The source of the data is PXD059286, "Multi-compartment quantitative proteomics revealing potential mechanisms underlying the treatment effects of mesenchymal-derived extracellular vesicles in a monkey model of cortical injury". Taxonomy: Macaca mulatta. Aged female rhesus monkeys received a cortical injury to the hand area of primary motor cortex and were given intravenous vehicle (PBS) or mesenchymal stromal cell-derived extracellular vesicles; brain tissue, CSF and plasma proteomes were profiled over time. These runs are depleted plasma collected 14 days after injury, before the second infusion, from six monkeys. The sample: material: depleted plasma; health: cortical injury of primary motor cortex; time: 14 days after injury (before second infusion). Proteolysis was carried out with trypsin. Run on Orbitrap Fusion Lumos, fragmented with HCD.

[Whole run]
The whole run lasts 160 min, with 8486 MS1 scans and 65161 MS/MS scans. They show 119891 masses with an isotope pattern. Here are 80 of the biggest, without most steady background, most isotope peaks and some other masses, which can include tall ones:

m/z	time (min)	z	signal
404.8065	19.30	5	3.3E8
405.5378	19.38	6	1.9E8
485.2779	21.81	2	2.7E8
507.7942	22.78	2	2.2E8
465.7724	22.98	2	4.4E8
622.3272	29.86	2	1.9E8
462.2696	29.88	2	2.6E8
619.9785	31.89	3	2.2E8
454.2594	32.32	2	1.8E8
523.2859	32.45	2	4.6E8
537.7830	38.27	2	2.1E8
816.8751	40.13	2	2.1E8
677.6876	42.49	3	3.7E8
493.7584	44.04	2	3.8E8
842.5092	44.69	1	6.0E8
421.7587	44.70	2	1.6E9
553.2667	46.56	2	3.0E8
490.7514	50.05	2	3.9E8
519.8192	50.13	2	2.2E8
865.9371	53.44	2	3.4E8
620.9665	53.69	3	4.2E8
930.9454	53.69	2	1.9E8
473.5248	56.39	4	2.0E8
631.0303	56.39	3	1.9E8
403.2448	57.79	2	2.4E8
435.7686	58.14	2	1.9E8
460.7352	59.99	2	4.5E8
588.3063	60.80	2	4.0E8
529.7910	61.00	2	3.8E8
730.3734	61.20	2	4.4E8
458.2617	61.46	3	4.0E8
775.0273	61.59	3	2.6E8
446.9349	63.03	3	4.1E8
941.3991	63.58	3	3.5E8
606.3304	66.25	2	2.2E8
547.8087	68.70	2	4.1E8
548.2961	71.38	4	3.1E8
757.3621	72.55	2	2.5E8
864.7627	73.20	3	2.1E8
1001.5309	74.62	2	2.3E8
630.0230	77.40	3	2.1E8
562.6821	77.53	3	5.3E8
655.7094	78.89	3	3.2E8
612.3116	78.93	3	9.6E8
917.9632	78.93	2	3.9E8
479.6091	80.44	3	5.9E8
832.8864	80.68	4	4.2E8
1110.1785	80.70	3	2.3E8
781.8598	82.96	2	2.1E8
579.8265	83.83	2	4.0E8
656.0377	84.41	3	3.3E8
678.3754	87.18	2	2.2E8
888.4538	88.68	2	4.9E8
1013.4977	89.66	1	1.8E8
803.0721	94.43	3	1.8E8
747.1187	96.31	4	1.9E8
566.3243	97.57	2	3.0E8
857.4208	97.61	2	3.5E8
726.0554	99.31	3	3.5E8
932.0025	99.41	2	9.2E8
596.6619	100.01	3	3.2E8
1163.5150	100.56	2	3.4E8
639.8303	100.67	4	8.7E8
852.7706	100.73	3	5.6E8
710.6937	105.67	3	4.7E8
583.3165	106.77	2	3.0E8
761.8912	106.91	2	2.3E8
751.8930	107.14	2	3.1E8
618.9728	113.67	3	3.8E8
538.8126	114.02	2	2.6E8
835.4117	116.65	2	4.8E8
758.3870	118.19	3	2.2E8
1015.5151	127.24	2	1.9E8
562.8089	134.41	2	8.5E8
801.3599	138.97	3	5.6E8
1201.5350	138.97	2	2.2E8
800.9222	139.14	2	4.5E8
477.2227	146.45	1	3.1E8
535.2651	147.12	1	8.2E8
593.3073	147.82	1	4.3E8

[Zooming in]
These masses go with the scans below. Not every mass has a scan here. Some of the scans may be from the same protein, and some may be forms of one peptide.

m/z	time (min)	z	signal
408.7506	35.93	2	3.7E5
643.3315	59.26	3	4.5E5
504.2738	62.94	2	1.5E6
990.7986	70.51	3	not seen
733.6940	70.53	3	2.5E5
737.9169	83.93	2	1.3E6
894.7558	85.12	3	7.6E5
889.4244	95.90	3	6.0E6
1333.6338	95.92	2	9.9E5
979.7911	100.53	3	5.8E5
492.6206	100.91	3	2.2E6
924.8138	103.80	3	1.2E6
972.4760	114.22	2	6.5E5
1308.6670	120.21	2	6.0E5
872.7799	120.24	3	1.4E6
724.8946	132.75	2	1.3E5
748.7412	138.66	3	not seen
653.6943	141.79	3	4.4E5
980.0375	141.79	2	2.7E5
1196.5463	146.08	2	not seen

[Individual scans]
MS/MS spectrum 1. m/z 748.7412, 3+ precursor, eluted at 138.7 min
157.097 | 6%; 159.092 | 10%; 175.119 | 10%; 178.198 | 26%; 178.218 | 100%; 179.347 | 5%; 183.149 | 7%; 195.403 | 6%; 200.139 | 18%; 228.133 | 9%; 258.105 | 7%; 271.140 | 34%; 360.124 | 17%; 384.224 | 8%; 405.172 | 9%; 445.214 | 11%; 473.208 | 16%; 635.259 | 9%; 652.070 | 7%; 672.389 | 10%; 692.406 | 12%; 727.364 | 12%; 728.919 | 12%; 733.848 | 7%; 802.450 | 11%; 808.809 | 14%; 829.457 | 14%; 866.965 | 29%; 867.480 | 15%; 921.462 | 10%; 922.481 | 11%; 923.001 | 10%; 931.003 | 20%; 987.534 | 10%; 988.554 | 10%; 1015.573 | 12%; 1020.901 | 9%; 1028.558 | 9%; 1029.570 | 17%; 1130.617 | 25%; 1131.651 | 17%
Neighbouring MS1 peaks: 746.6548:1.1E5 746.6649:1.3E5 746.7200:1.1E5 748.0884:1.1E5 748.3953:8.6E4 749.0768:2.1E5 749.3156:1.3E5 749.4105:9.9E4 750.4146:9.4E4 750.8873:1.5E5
Ranked matches: {"GVNLQEFLNVTSIHLFKER": "99%"}
Source protein: Coagulation factor XIII A chain (F13A1, F7D3L5)
Fragment annotation: b3 (271.140), y14(2+) (866.965), y9 (1130.617), y15(2+) (931.003), y8 (1029.570), y6 (829.457), y12(2+) (728.919), y5 (692.406), y13(2+) (802.450), y15-17(2+) (922.481), y16(2+) (987.534), y1 (175.119), b4 (384.224), b2 (157.097)

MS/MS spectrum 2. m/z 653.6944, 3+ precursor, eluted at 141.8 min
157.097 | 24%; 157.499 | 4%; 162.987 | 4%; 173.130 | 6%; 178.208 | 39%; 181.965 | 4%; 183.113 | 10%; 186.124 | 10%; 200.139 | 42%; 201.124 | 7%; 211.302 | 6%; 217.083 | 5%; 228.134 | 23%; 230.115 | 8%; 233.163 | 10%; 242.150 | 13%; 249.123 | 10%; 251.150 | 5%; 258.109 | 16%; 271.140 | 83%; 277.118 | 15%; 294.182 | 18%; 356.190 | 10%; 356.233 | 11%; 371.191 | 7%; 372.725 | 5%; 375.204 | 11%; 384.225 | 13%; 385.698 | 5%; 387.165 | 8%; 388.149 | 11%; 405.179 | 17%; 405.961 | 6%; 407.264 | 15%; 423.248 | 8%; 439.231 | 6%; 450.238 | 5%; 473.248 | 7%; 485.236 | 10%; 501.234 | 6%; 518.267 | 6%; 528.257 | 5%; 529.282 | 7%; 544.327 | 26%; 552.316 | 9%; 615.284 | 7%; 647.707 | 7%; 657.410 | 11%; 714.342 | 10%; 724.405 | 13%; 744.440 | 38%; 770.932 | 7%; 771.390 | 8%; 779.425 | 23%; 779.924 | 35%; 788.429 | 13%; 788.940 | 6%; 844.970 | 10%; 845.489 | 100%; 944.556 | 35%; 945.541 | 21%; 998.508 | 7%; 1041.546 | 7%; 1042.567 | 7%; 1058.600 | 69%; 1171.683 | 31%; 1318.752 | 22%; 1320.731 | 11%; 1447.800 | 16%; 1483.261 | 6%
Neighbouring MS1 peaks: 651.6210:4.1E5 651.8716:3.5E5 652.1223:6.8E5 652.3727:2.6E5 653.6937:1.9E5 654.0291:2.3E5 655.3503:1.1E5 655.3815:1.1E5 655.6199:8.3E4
Compared with scan 1, this peptide measures about 285.14 Da lighter. Shared peaks include that scan's b2, b3 and b4. Shifted by that mass, divided by the ion's charge: scan 1's y5 to 407.264 (y3 here), y6 to 544.327 (y4 here), y8 to 744.440 (y6 here), y9 to 845.489 (y7 here), y14(2+) to 724.405 (y12(2+) here).
Ranked matches: {"GVNLQEFLNVTSIHLFK": "99%"}
Source protein: Coagulation factor XIII A chain (F13A1, F7D3L5)
Fragment annotation: y7 (845.489), b3 (271.140), y9 (1058.600), int NL-28 (200.139), y6 (744.440), y13-17(2+) (779.924), y8 (944.556), y10 (1171.683), y4 (544.327), b2 (157.097), y13-18(2+) (779.425), int NL (228.134), y11 (1318.752), y2 (294.182), int QEF (405.179), y12 (1447.800), int QE (258.109), y3 (407.264), int EF (277.118), y12(2+) (724.405), y13(2+) (788.429), b4 (384.225), int LQ (242.150), int FLN (375.204), y5 (657.410), y14(2+) (844.970), int NLQ (356.190), int VT-18 (183.113), int NLQE (485.236), int EF-28 (249.123), int QE-28 (230.115), int QEF-18 (387.165), y7(2+) (423.248), int LQE (371.191), int VT (201.124), int VT-28 (173.130), int TSIH (439.231), int IH (251.150), y6(2+) (372.725)

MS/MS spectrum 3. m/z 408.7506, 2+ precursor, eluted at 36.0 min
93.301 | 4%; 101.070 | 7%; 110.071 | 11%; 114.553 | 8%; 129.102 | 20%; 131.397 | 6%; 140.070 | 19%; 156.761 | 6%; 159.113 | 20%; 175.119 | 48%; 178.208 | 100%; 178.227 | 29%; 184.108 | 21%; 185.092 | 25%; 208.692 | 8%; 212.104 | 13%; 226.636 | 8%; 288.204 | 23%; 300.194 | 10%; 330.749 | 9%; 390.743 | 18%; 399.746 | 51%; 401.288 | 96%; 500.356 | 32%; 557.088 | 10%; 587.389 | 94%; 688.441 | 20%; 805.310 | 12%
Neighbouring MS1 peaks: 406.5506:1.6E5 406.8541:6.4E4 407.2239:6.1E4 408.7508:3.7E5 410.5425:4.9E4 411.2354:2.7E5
Ranked matches: {"QTSVLIR": "99%"}
Source protein: Kazal-like domain-containing protein (EGK_16991, A0A8J8XZX8)
Fragment annotation: y3 (401.288), y5 (587.389), prec-18(2+) (399.746), y1 (175.119), y4 (500.356), y2 (288.204), y6 (688.441), b2-18 (212.104), int SVL (300.194), a1 (101.070)

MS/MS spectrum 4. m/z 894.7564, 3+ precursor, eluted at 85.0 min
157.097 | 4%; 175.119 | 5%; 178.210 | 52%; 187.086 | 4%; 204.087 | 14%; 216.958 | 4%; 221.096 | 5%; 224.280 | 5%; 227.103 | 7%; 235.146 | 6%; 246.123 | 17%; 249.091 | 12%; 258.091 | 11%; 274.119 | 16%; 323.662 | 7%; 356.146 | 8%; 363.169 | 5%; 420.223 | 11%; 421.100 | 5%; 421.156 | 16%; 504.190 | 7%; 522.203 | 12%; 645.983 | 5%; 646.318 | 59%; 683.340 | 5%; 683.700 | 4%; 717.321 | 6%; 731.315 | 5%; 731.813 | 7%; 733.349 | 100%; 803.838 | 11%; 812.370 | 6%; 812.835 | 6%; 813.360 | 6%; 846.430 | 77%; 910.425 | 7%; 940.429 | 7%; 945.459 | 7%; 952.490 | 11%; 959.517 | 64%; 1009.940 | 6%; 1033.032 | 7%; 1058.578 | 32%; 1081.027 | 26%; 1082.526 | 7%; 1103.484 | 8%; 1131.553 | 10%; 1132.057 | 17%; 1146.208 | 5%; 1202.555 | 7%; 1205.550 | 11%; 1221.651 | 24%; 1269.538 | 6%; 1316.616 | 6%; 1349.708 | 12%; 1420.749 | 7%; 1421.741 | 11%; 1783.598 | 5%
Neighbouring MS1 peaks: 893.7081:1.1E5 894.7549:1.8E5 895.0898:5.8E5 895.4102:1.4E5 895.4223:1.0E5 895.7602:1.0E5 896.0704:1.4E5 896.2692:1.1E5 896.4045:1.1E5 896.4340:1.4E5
Ranked matches: {"SWM[+15.9949]TPC[+57.0215]PEEKAQYVLISPEASSR": "99%"}
Source protein: Phosphatidylinositol-glycan-specific phospholipase D (GPLD1, F7H5Q6)
Fragment annotation: y7 (733.349), y8 (846.430), y9 (959.517), y6 (646.318), y10 (1058.578), y19(2+) (1081.027), y11 (1221.651), y20(2+) iso1 (1132.057), a2 (246.123), b3 (421.156), b2 (274.119), b4 (522.203), y12 (1349.708), int M[+15.9949]T (249.091), y17(2+) (952.490), int PC[+57.0215] (258.091), b13-18(2+) (803.838), y4 (420.223), y13 iso1 (1421.741), y20(2+) (1131.553), int PEE (356.146), b21-17(2+) (1202.555), int PE (227.103), b12(2+) iso1 (731.813), y13 (1420.749), b4-18 (504.190), y6(2+) (323.662), b13(2+) (812.835), int AQY (363.169), int PEEKAQ (683.340), y1 (175.119), int M[+15.9949]T-28 (221.096), b12(2+) (731.315)

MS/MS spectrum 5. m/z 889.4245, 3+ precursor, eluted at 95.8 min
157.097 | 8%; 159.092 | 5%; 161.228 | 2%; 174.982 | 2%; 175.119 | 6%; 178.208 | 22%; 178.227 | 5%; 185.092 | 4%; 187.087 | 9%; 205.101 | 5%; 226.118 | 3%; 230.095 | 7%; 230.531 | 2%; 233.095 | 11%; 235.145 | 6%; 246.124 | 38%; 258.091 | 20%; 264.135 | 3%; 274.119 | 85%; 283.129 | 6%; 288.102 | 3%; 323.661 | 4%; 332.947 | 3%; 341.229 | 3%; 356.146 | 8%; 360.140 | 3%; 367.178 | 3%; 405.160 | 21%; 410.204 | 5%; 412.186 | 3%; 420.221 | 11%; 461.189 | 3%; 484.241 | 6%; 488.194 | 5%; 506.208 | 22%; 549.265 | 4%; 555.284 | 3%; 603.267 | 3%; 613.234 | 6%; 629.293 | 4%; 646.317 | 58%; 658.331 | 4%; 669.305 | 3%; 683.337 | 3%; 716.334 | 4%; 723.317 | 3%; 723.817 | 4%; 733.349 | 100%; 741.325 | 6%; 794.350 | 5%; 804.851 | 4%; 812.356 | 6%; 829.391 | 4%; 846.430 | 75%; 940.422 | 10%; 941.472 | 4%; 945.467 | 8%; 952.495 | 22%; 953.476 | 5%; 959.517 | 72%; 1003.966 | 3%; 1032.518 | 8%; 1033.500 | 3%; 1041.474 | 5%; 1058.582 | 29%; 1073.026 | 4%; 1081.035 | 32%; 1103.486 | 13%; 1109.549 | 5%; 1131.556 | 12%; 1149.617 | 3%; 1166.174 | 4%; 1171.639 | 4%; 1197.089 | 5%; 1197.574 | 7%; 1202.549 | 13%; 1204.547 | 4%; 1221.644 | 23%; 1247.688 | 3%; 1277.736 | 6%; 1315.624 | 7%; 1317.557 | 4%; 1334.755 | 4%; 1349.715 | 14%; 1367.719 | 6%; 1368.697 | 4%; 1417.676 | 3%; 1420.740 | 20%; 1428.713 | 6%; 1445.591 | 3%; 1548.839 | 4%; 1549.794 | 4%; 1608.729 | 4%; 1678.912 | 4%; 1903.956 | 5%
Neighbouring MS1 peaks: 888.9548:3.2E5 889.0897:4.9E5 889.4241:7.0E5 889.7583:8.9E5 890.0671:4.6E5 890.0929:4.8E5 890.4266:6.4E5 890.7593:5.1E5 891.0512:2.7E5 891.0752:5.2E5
Relative to scan 4, the neutral mass is about 16.00 Da lighter. Shared peaks include that scan's y9, y10, y11, y12, y13, y17(2+), y19(2+) and y20(2+). Moved by the same mass, divided by the ion's charge: scan 4's b3 to 405.160, b4 to 506.208, b12(2+) to 723.317, b13(2+) to 804.851.
Ranked matches: {"SWMTPC[+57.0215]PEEKAQYVLISPEASSR": "99%"}
Source protein: Phosphatidylinositol-glycan-specific phospholipase D (GPLD1, F7H5Q6)
Fragment annotation: y7 (733.349), b2 (274.119), y8 (846.430), y9 (959.517), y6 (646.317), a2 (246.124), y19(2+) (1081.035), y10 (1058.582), y11 (1221.644), b4 (506.208), y17(2+) (952.495), b3 (405.160), int PC[+57.0215] (258.091), y13 (1420.740), y12 (1349.715), y20(2+) (1131.556), int MT (233.095), y4 (420.221), int SP-28 (157.097), y18(2+) (1032.518), int PEE (356.146), int PC[+57.0215]-28 (230.095), y1 (175.119), int PC[+57.0215]PEEK (741.325), int PEEK (484.241), int PC[+57.0215]PEE (613.234), y17 (1903.956), y21(2+) (1197.089), b4-18 (488.194), immonium W (159.092), int MT-28 (205.101), b13(2+) (804.851), y7-17 (716.334), y8-17 (829.391), int SP (185.092), y6(2+) (323.661), y6-17 (629.293), b12(2+) iso1 (723.817), y5 (549.265), b11 (1317.557), y14 (1548.839), b12(2+) (723.317), b5 (603.267), int PEEKAQ (683.337), y7(2+) (367.178)

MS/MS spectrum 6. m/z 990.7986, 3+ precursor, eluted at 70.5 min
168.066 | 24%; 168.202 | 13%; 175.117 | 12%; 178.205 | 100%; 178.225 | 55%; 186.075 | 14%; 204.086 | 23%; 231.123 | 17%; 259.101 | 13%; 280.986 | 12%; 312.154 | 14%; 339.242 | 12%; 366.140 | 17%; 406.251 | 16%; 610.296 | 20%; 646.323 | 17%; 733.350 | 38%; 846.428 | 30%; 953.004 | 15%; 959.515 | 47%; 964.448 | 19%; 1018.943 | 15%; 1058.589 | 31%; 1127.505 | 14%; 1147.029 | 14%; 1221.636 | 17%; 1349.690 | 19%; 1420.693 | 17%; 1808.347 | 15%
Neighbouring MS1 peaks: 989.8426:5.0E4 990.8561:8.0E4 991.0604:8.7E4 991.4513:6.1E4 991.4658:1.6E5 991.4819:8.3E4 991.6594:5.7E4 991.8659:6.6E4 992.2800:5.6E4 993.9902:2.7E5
Against scan 4, this peptide measures about 288.13 Da heavier. The peaks in common include scan 4's y1, y6, y7, y8, y9, y10, y11 and y12.
Ranked matches: {"C[+57.0215]KSWM[+15.9949]TPC[+57.0215]PEEKAQYVLISPEASSR": "90%"}
Source protein: Phosphatidylinositol-glycan-specific phospholipase D (GPLD1, F7H5Q6)
Fragment annotation: y9 (959.515), y7 (733.350), y10 (1058.589), y8 (846.428), y12 (1349.690), y6 (646.323), y11 (1221.636), y1 (175.117)

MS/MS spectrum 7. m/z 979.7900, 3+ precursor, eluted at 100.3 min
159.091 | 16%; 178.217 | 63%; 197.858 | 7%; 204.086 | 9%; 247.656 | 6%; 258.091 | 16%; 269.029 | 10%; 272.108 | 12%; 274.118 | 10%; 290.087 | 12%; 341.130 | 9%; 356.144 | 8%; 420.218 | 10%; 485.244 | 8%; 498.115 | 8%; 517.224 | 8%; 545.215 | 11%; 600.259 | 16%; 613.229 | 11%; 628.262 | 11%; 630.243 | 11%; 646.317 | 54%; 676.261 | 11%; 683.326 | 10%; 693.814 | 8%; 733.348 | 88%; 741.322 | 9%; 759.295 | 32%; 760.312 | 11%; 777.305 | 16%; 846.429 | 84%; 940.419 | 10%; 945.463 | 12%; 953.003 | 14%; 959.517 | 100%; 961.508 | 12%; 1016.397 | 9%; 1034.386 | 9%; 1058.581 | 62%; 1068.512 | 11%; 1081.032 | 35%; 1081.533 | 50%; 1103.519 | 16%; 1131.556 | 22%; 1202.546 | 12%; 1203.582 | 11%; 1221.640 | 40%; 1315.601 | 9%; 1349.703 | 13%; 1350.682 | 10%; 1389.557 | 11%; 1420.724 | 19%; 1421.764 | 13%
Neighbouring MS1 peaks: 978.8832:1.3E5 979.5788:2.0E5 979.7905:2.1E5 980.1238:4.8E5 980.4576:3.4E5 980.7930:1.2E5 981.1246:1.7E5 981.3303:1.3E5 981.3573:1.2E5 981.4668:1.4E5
Relative to scan 6, the neutral mass is about 33.03 Da lighter. The peaks in common include that scan's y6, y7, y8, y9, y10, y11 and y12.
Ranked matches: {"C[+39.9949]KSWMTPC[+57.0215]PEEKAQYVLISPEASSR": "75%"}
Source protein: Phosphatidylinositol-glycan-specific phospholipase D (GPLD1, F7H5Q6), if the peptide is right
Fragment annotation: y9 (959.517), y7 (733.348), y8 (846.429), y10 (1058.581), y6 (646.317), y19(2+) iso1 (1081.533), y11 (1221.640), y19(2+) (1081.032), b6-18 (759.295), y20(2+) (1131.556), y13 (1420.724), immonium W (159.091), int PC[+57.0215] (258.091), b6 (777.305), y12 (1349.703), b2 (272.108), b4 (545.215), int PC[+57.0215]PEE (613.229), b5 (676.261), int SW (274.118), y4 (420.218), b3-18 (341.130), int PC[+57.0215]PEEK (741.322), b8 (1034.386), a4 (517.224), int PEE (356.144)

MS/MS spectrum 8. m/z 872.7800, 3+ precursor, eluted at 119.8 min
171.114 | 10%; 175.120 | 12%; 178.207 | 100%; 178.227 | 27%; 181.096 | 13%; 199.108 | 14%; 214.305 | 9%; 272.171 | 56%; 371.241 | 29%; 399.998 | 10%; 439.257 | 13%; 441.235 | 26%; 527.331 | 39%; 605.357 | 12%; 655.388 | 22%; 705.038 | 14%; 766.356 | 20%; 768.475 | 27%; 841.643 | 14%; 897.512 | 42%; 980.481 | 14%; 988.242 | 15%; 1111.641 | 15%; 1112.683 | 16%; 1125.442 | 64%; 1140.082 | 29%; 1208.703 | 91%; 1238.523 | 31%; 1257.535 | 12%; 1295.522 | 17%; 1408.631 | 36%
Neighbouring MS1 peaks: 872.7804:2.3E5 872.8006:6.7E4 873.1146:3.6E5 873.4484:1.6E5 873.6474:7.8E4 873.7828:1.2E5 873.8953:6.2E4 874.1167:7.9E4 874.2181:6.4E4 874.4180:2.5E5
Ranked matches: {"AVPPNNSNAAEDDLPTLELQGVVPR": "90%"}
Source protein: Coagulation factor XIII A chain (F13A1, F7D3L5)
Fragment annotation: y11 (1208.703), y2 (272.171), y8 (897.512), y5 (527.331), b14 (1408.631), y3 (371.241), y7 (768.475), int PTLE (441.235), y6 (655.388), y10 (1111.641), int PT (199.108), int PT-18 (181.096), y1 (175.120), b2 (171.114)

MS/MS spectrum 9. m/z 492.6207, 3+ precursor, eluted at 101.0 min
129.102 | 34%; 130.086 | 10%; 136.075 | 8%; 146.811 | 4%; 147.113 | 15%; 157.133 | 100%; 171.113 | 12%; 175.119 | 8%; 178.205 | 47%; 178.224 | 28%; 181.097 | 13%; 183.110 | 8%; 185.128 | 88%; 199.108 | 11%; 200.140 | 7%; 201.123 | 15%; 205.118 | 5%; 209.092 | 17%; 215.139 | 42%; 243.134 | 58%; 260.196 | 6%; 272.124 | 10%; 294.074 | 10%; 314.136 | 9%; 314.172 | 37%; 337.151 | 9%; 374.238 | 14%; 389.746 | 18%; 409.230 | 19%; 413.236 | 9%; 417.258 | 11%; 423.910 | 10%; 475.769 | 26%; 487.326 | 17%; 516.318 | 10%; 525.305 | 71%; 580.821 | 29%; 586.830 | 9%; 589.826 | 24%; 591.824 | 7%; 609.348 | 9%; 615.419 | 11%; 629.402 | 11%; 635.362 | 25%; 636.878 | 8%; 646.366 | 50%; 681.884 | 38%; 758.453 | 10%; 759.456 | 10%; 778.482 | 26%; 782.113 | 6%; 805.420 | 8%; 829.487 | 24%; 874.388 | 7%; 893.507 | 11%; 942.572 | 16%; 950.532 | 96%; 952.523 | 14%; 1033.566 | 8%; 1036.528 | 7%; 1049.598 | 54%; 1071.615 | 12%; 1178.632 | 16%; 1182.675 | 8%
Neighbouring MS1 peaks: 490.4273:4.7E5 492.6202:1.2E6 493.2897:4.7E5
Ranked matches: {"IALEVGDYKINLK": "99%"}
Source protein: Cadherin-1 (CDH1, F7H4U0)
Fragment annotation: a2 (157.133), y8 (950.532), b2 (185.128), y9(2+) (525.305), int LE (243.134), y9 (1049.598), y11(2+) (646.366), int LE-28 (215.139), y12(2+) (681.884), int ALE (314.172), y1-18 (129.102), y10-18(2+) (580.821), y8(2+) (475.769), y6 (778.482), y10(2+) (589.826), y6(2+) (389.746), y4 (487.326), y10 (1178.632), y1 (147.113), y3 (374.238), y5 (615.419), y7 (893.507), y1-17 (130.086), int VGD (272.124), int ALEV (413.236), immonium Y (136.075), y2 (260.196)
Further peaks fit a co-eluting peptide: AKLPDATPTELAELVNKR (4+), giving y1 (175.119), b2 (200.140), y3 (417.258), y6 (758.453), y7 (829.487), y8 (942.572), y9 (1071.615)

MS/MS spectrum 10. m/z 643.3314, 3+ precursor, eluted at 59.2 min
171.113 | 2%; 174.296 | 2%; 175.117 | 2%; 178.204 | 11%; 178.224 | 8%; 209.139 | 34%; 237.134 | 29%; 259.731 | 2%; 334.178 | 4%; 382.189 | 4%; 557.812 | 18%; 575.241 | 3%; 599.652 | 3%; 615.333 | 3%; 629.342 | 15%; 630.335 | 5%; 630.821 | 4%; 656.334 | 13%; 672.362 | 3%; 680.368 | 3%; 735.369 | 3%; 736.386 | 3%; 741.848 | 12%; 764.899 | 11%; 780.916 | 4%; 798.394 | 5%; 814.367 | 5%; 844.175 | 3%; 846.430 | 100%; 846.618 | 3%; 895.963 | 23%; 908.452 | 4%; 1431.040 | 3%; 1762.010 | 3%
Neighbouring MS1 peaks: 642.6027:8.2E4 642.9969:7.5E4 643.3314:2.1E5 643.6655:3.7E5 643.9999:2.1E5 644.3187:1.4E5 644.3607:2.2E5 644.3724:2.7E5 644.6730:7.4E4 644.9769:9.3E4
Ranked matches: {"HVYGELDVQIQRRPSM": "90%"}
Source protein: Coagulation factor XIII A chain (F13A1, F7D3L5)
Fragment annotation: y14(2+) (846.430), a2 (209.139), b2 (237.134), y15(2+) (895.963), y9(2+) (557.812), y13(2+) (764.899), b7 (814.367), b3-18 (382.189), y12(2+) (736.386)

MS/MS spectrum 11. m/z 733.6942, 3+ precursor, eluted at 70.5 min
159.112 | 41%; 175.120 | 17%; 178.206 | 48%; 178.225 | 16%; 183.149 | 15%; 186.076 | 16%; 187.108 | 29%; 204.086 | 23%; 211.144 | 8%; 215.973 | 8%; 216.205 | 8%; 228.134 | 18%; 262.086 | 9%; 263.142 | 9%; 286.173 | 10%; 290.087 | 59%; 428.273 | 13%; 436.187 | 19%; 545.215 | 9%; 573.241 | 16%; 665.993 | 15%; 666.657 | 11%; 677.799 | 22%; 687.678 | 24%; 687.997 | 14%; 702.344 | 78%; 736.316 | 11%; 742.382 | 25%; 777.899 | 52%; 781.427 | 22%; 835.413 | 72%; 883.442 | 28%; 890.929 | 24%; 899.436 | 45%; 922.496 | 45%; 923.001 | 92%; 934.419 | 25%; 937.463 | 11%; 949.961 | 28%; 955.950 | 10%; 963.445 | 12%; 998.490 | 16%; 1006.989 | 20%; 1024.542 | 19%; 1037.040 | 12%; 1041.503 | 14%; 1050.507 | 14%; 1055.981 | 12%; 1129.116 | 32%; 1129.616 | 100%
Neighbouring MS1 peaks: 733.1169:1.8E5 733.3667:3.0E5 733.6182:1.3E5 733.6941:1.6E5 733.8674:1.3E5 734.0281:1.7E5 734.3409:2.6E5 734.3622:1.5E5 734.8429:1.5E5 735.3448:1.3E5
Ranked matches: {"VSNTQDASVSIVDYYEPRR": "99%"}
Source protein: CD109 antigen (EGK_15081, G7MPR0)
Fragment annotation: y14(2+) (835.413), y13(2+) (777.899), y15(2+) (899.436), a2 (159.112), b2 (187.108), y16(2+) (949.961), y6 (883.442), y12(2+) (742.382), y15-17(2+) (890.929), y17(2+) (1006.989), y1 (175.120), y18-18(2+) (1041.503), y18(2+) (1050.507), y3 (428.273)

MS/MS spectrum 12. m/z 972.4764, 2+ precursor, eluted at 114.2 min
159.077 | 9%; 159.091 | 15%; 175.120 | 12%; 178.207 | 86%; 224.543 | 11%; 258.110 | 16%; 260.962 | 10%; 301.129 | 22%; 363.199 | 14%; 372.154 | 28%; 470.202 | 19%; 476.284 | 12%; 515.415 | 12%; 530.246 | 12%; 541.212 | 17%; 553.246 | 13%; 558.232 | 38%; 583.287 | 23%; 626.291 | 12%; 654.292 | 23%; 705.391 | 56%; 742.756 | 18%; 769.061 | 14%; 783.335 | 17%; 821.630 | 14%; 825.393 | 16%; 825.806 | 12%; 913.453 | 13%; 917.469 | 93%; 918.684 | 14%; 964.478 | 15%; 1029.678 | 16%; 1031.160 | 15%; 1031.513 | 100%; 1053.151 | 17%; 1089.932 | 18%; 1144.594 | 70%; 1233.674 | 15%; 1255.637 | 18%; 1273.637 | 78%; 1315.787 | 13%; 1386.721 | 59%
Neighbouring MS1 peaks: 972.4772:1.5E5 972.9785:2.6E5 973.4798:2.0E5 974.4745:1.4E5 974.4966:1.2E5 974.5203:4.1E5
Ranked matches: {"DAANWLEINPDTGAISTR": "99%"}
Source protein: Cadherin-1 (CDH1, F7H4U0)
Fragment annotation: y10 (1031.513), y9 (917.469), y12 (1273.637), y11 (1144.594), y13 (1386.721), y7 (705.391), b5 (558.232), b4 (372.154), b6-17 (654.292), int NW (301.129), y12-18 (1255.637), b5-17 (541.212), b7-17 (783.335), b3 (258.110), immonium W (159.091), y3 (363.199), b8 (913.453), y1 (175.120), y4 (476.284), a2 (159.077)

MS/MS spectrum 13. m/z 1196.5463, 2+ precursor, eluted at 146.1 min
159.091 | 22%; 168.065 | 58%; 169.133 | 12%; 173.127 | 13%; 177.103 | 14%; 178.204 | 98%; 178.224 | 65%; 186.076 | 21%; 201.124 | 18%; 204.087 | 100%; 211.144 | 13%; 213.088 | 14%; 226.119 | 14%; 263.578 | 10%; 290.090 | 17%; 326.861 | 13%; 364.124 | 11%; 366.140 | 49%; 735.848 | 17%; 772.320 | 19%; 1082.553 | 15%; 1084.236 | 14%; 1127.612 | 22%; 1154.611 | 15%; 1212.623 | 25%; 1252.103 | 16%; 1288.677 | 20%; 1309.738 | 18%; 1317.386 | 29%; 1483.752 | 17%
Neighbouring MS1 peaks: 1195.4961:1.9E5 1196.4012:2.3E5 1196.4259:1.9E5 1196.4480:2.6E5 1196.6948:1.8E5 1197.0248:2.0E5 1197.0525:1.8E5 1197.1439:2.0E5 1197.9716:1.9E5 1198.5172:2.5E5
Ranked matches: no confident match

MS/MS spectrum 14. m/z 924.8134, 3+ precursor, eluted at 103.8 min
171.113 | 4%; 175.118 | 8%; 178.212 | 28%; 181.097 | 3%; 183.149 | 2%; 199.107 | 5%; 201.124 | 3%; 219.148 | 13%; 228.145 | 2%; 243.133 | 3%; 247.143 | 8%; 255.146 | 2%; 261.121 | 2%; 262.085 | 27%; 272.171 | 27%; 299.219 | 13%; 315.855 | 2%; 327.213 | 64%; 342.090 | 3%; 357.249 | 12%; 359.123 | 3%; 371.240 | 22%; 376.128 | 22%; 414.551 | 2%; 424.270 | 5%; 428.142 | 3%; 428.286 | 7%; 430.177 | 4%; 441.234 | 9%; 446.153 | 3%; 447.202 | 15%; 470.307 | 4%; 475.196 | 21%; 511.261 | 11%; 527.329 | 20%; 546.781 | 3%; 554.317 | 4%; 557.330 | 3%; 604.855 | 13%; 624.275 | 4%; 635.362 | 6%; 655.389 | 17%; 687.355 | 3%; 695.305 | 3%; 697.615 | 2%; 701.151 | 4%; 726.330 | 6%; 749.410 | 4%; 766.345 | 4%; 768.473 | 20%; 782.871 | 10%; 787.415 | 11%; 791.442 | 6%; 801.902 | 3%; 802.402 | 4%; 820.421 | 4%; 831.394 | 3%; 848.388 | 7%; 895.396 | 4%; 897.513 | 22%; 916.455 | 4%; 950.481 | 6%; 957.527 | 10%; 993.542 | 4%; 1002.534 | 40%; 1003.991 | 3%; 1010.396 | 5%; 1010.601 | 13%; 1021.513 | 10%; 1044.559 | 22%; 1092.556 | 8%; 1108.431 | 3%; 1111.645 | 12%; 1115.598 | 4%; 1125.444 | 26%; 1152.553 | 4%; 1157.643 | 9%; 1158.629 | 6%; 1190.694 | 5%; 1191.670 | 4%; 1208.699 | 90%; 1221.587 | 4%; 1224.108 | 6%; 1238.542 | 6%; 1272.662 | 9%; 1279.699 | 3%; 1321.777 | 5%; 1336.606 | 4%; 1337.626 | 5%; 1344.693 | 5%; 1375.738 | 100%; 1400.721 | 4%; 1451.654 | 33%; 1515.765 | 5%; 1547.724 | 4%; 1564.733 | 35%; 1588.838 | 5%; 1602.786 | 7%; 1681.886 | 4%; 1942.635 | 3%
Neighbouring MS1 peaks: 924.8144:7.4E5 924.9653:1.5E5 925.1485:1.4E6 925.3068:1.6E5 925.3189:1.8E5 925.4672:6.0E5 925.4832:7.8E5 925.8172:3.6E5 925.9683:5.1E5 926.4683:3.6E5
Against scan 8, the neutral mass is about 156.10 Da heavier. Shared peaks include scan 8's y2, y3, y5, y6, y7, y8, y10 and y11. Moved by the same mass: scan 8's b2 to 327.213 (b3 here), b14 to 1564.733 (b15 here).
Ranked matches: {"RAVPPNNSNAAEDDLPTLELQGVVPR": "99%"}
Source protein: Coagulation factor XIII A chain (F13A1, F7D3L5)
Fragment annotation: y11 (1208.699), b3 (327.213), b15 (1564.733), b14 (1451.654), y2 (272.171), y3 (371.240), y8 (897.513), y5 (527.329), y7 (768.473), y6 (655.389), y9 (1010.601), y11(2+) (604.855), a3 (299.219), y10 (1111.645), b10(2+) (511.261), b15(2+) (782.871), b10 (1021.513), int PTLE (441.234), y1 (175.118), b11 (1092.556), b14(2+) (726.330), b9 (950.481), b6 (635.362), y11-18 (1190.694), int PT (199.107), b4 (424.270), y12 (1321.777), int AV (171.113), int PTLEL (554.317), b7 (749.410), int PPNNSN (624.275), y11-17 (1191.670), b12 (1221.587), y4 (470.307), b11(2+) (546.781), int LE (243.133), int PT-18 (181.097), b16(2+) (831.394), y2-17 (255.146), b2 (228.145)
Further peaks fit a co-eluting peptide: TC[+57.0215]NVPYIPNGVYSPLR (2+), giving b2 (262.085), b3 (376.128), b4 (475.196), y7 (791.442), y9 (1002.534), y12 (1375.738), y14 (1588.838)

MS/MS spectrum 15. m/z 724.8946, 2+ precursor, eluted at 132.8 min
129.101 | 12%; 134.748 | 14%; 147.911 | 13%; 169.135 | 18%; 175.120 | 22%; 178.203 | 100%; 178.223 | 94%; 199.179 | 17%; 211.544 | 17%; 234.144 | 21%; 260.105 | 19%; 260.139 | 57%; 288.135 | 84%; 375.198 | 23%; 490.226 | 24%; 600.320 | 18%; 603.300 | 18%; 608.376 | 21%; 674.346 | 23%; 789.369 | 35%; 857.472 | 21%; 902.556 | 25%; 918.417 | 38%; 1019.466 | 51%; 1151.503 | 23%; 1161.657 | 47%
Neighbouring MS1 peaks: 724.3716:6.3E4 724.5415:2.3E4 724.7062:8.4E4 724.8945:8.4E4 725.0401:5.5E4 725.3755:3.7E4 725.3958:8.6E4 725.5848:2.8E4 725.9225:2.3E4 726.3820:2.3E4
Ranked matches: {"TWMQLESIILSK": "85%"}
Source protein: RNA-directed DNA polymerase (A0A5F8A3B9)
Fragment annotation: b2 (288.135), a2 (260.139), y10 (1161.657), y8 (902.556), y2 (234.144), y1-18 (129.101)

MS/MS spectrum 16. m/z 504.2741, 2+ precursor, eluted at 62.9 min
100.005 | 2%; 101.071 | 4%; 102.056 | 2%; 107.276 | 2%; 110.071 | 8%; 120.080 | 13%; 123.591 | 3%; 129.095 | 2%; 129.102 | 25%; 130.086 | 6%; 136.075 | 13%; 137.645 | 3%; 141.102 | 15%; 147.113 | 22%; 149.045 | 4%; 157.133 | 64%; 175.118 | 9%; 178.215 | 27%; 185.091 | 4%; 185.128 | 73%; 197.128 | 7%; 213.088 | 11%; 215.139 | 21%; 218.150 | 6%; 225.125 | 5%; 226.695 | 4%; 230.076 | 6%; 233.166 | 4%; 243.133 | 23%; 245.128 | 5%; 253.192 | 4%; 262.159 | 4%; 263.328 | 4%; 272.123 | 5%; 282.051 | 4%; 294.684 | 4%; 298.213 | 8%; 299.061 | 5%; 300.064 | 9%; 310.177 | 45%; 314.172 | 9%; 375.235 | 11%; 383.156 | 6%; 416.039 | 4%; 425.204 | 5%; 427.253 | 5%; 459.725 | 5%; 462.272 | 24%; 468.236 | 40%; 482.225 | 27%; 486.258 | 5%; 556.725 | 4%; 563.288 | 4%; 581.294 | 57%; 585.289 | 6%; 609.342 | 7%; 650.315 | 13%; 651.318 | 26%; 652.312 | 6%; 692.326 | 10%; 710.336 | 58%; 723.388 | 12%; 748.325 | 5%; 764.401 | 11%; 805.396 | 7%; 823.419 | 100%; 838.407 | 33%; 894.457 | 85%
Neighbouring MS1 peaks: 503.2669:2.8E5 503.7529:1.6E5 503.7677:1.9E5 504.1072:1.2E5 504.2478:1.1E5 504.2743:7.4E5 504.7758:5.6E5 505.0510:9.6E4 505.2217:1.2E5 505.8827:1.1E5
Against scan 9, the neutral mass is about 468.31 Da lighter. Recurring here: scan 9's b2 and y1. Moved by the same mass: that scan's y6 to 310.177 (y2 here), y7 to 425.204 (y3 here), y8 to 482.225 (y4 here), y9 to 581.294 (y5 here), y10 to 710.336 (y6 here).
Ranked matches: {"IALEVGDYK": "99%"}
Source protein: Cadherin-1 (CDH1, F7H4U0)
Fragment annotation: y7 (823.419), y8 (894.457), b2 (185.128), a2 (157.133), y6 (710.336), y5 (581.294), y2 (310.177), y4 (482.225), y1-18 (129.102), int LE (243.133), y1 (147.113), int LE-28 (215.139), immonium Y (136.075), y6-18 (692.326), int ALE (314.172), b3 (298.213), y1-17 (130.086), int LE-18 (225.125), int VGD (272.123), b4 (427.253), y3 (425.204), y5-18 (563.288), immonium E (102.056)

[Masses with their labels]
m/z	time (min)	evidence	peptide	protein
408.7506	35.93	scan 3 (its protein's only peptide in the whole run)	QTSVLIR	Kazal-like domain-containing protein (A0A8J8XZX8) (rests on one peptide)
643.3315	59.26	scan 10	HVYGELDVQIQRRPSM	F13A1
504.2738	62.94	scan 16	IALEVGDYK	CDH1
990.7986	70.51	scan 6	C[+57.0215]KSWM[+15.9949]TPC[+57.0215]PEEKAQYVLISPEASSR	GPLD1
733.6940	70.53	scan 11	VSNTQDASVSIVDYYEPRR	CD109 antigen (G7MPR0)
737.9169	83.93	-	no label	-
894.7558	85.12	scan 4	SWM[+15.9949]TPC[+57.0215]PEEKAQYVLISPEASSR	GPLD1
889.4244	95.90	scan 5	SWMTPC[+57.0215]PEEKAQYVLISPEASSR	GPLD1
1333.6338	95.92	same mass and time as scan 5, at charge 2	SWMTPC[+57.0215]PEEKAQYVLISPEASSR	GPLD1
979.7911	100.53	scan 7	C[+39.9949]KSWMTPC[+57.0215]PEEKAQYVLISPEASSR (uncertain)	GPLD1, if the peptide is right
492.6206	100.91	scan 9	IALEVGDYKINLK	CDH1
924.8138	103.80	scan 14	RAVPPNNSNAAEDDLPTLELQGVVPR	F13A1
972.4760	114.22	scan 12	DAANWLEINPDTGAISTR	CDH1
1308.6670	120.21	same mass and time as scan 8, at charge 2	AVPPNNSNAAEDDLPTLELQGVVPR	F13A1
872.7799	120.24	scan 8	AVPPNNSNAAEDDLPTLELQGVVPR	F13A1
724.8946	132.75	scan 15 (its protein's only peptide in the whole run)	TWMQLESIILSK	RNA-directed DNA polymerase (A0A5F8A3B9) (rests on one peptide)
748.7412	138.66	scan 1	GVNLQEFLNVTSIHLFKER	F13A1
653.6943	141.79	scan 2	GVNLQEFLNVTSIHLFK	F13A1
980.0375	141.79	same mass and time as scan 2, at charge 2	GVNLQEFLNVTSIHLFK	F13A1
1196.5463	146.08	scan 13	no label	-

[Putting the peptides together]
- Scans 1, 2, 8, 10 and 14: 5 peptides of Coagulation factor XIII A chain (F13A1, F7D3L5). These scans cover residues 30-74 and 734-749 of its 749 residues.
- Scans 4, 5 and 6: 2 peptides of Phosphatidylinositol-glycan-specific phospholipase D (GPLD1, F7H5Q6). These scans cover residues 782-806 of its 847 residues. Scan 7 may belong here too.
- Scans 9, 12 and 16: 3 peptides of Cadherin-1 (CDH1, F7H4U0). These scans cover residues 528-545 and 656-668 of its 882 residues.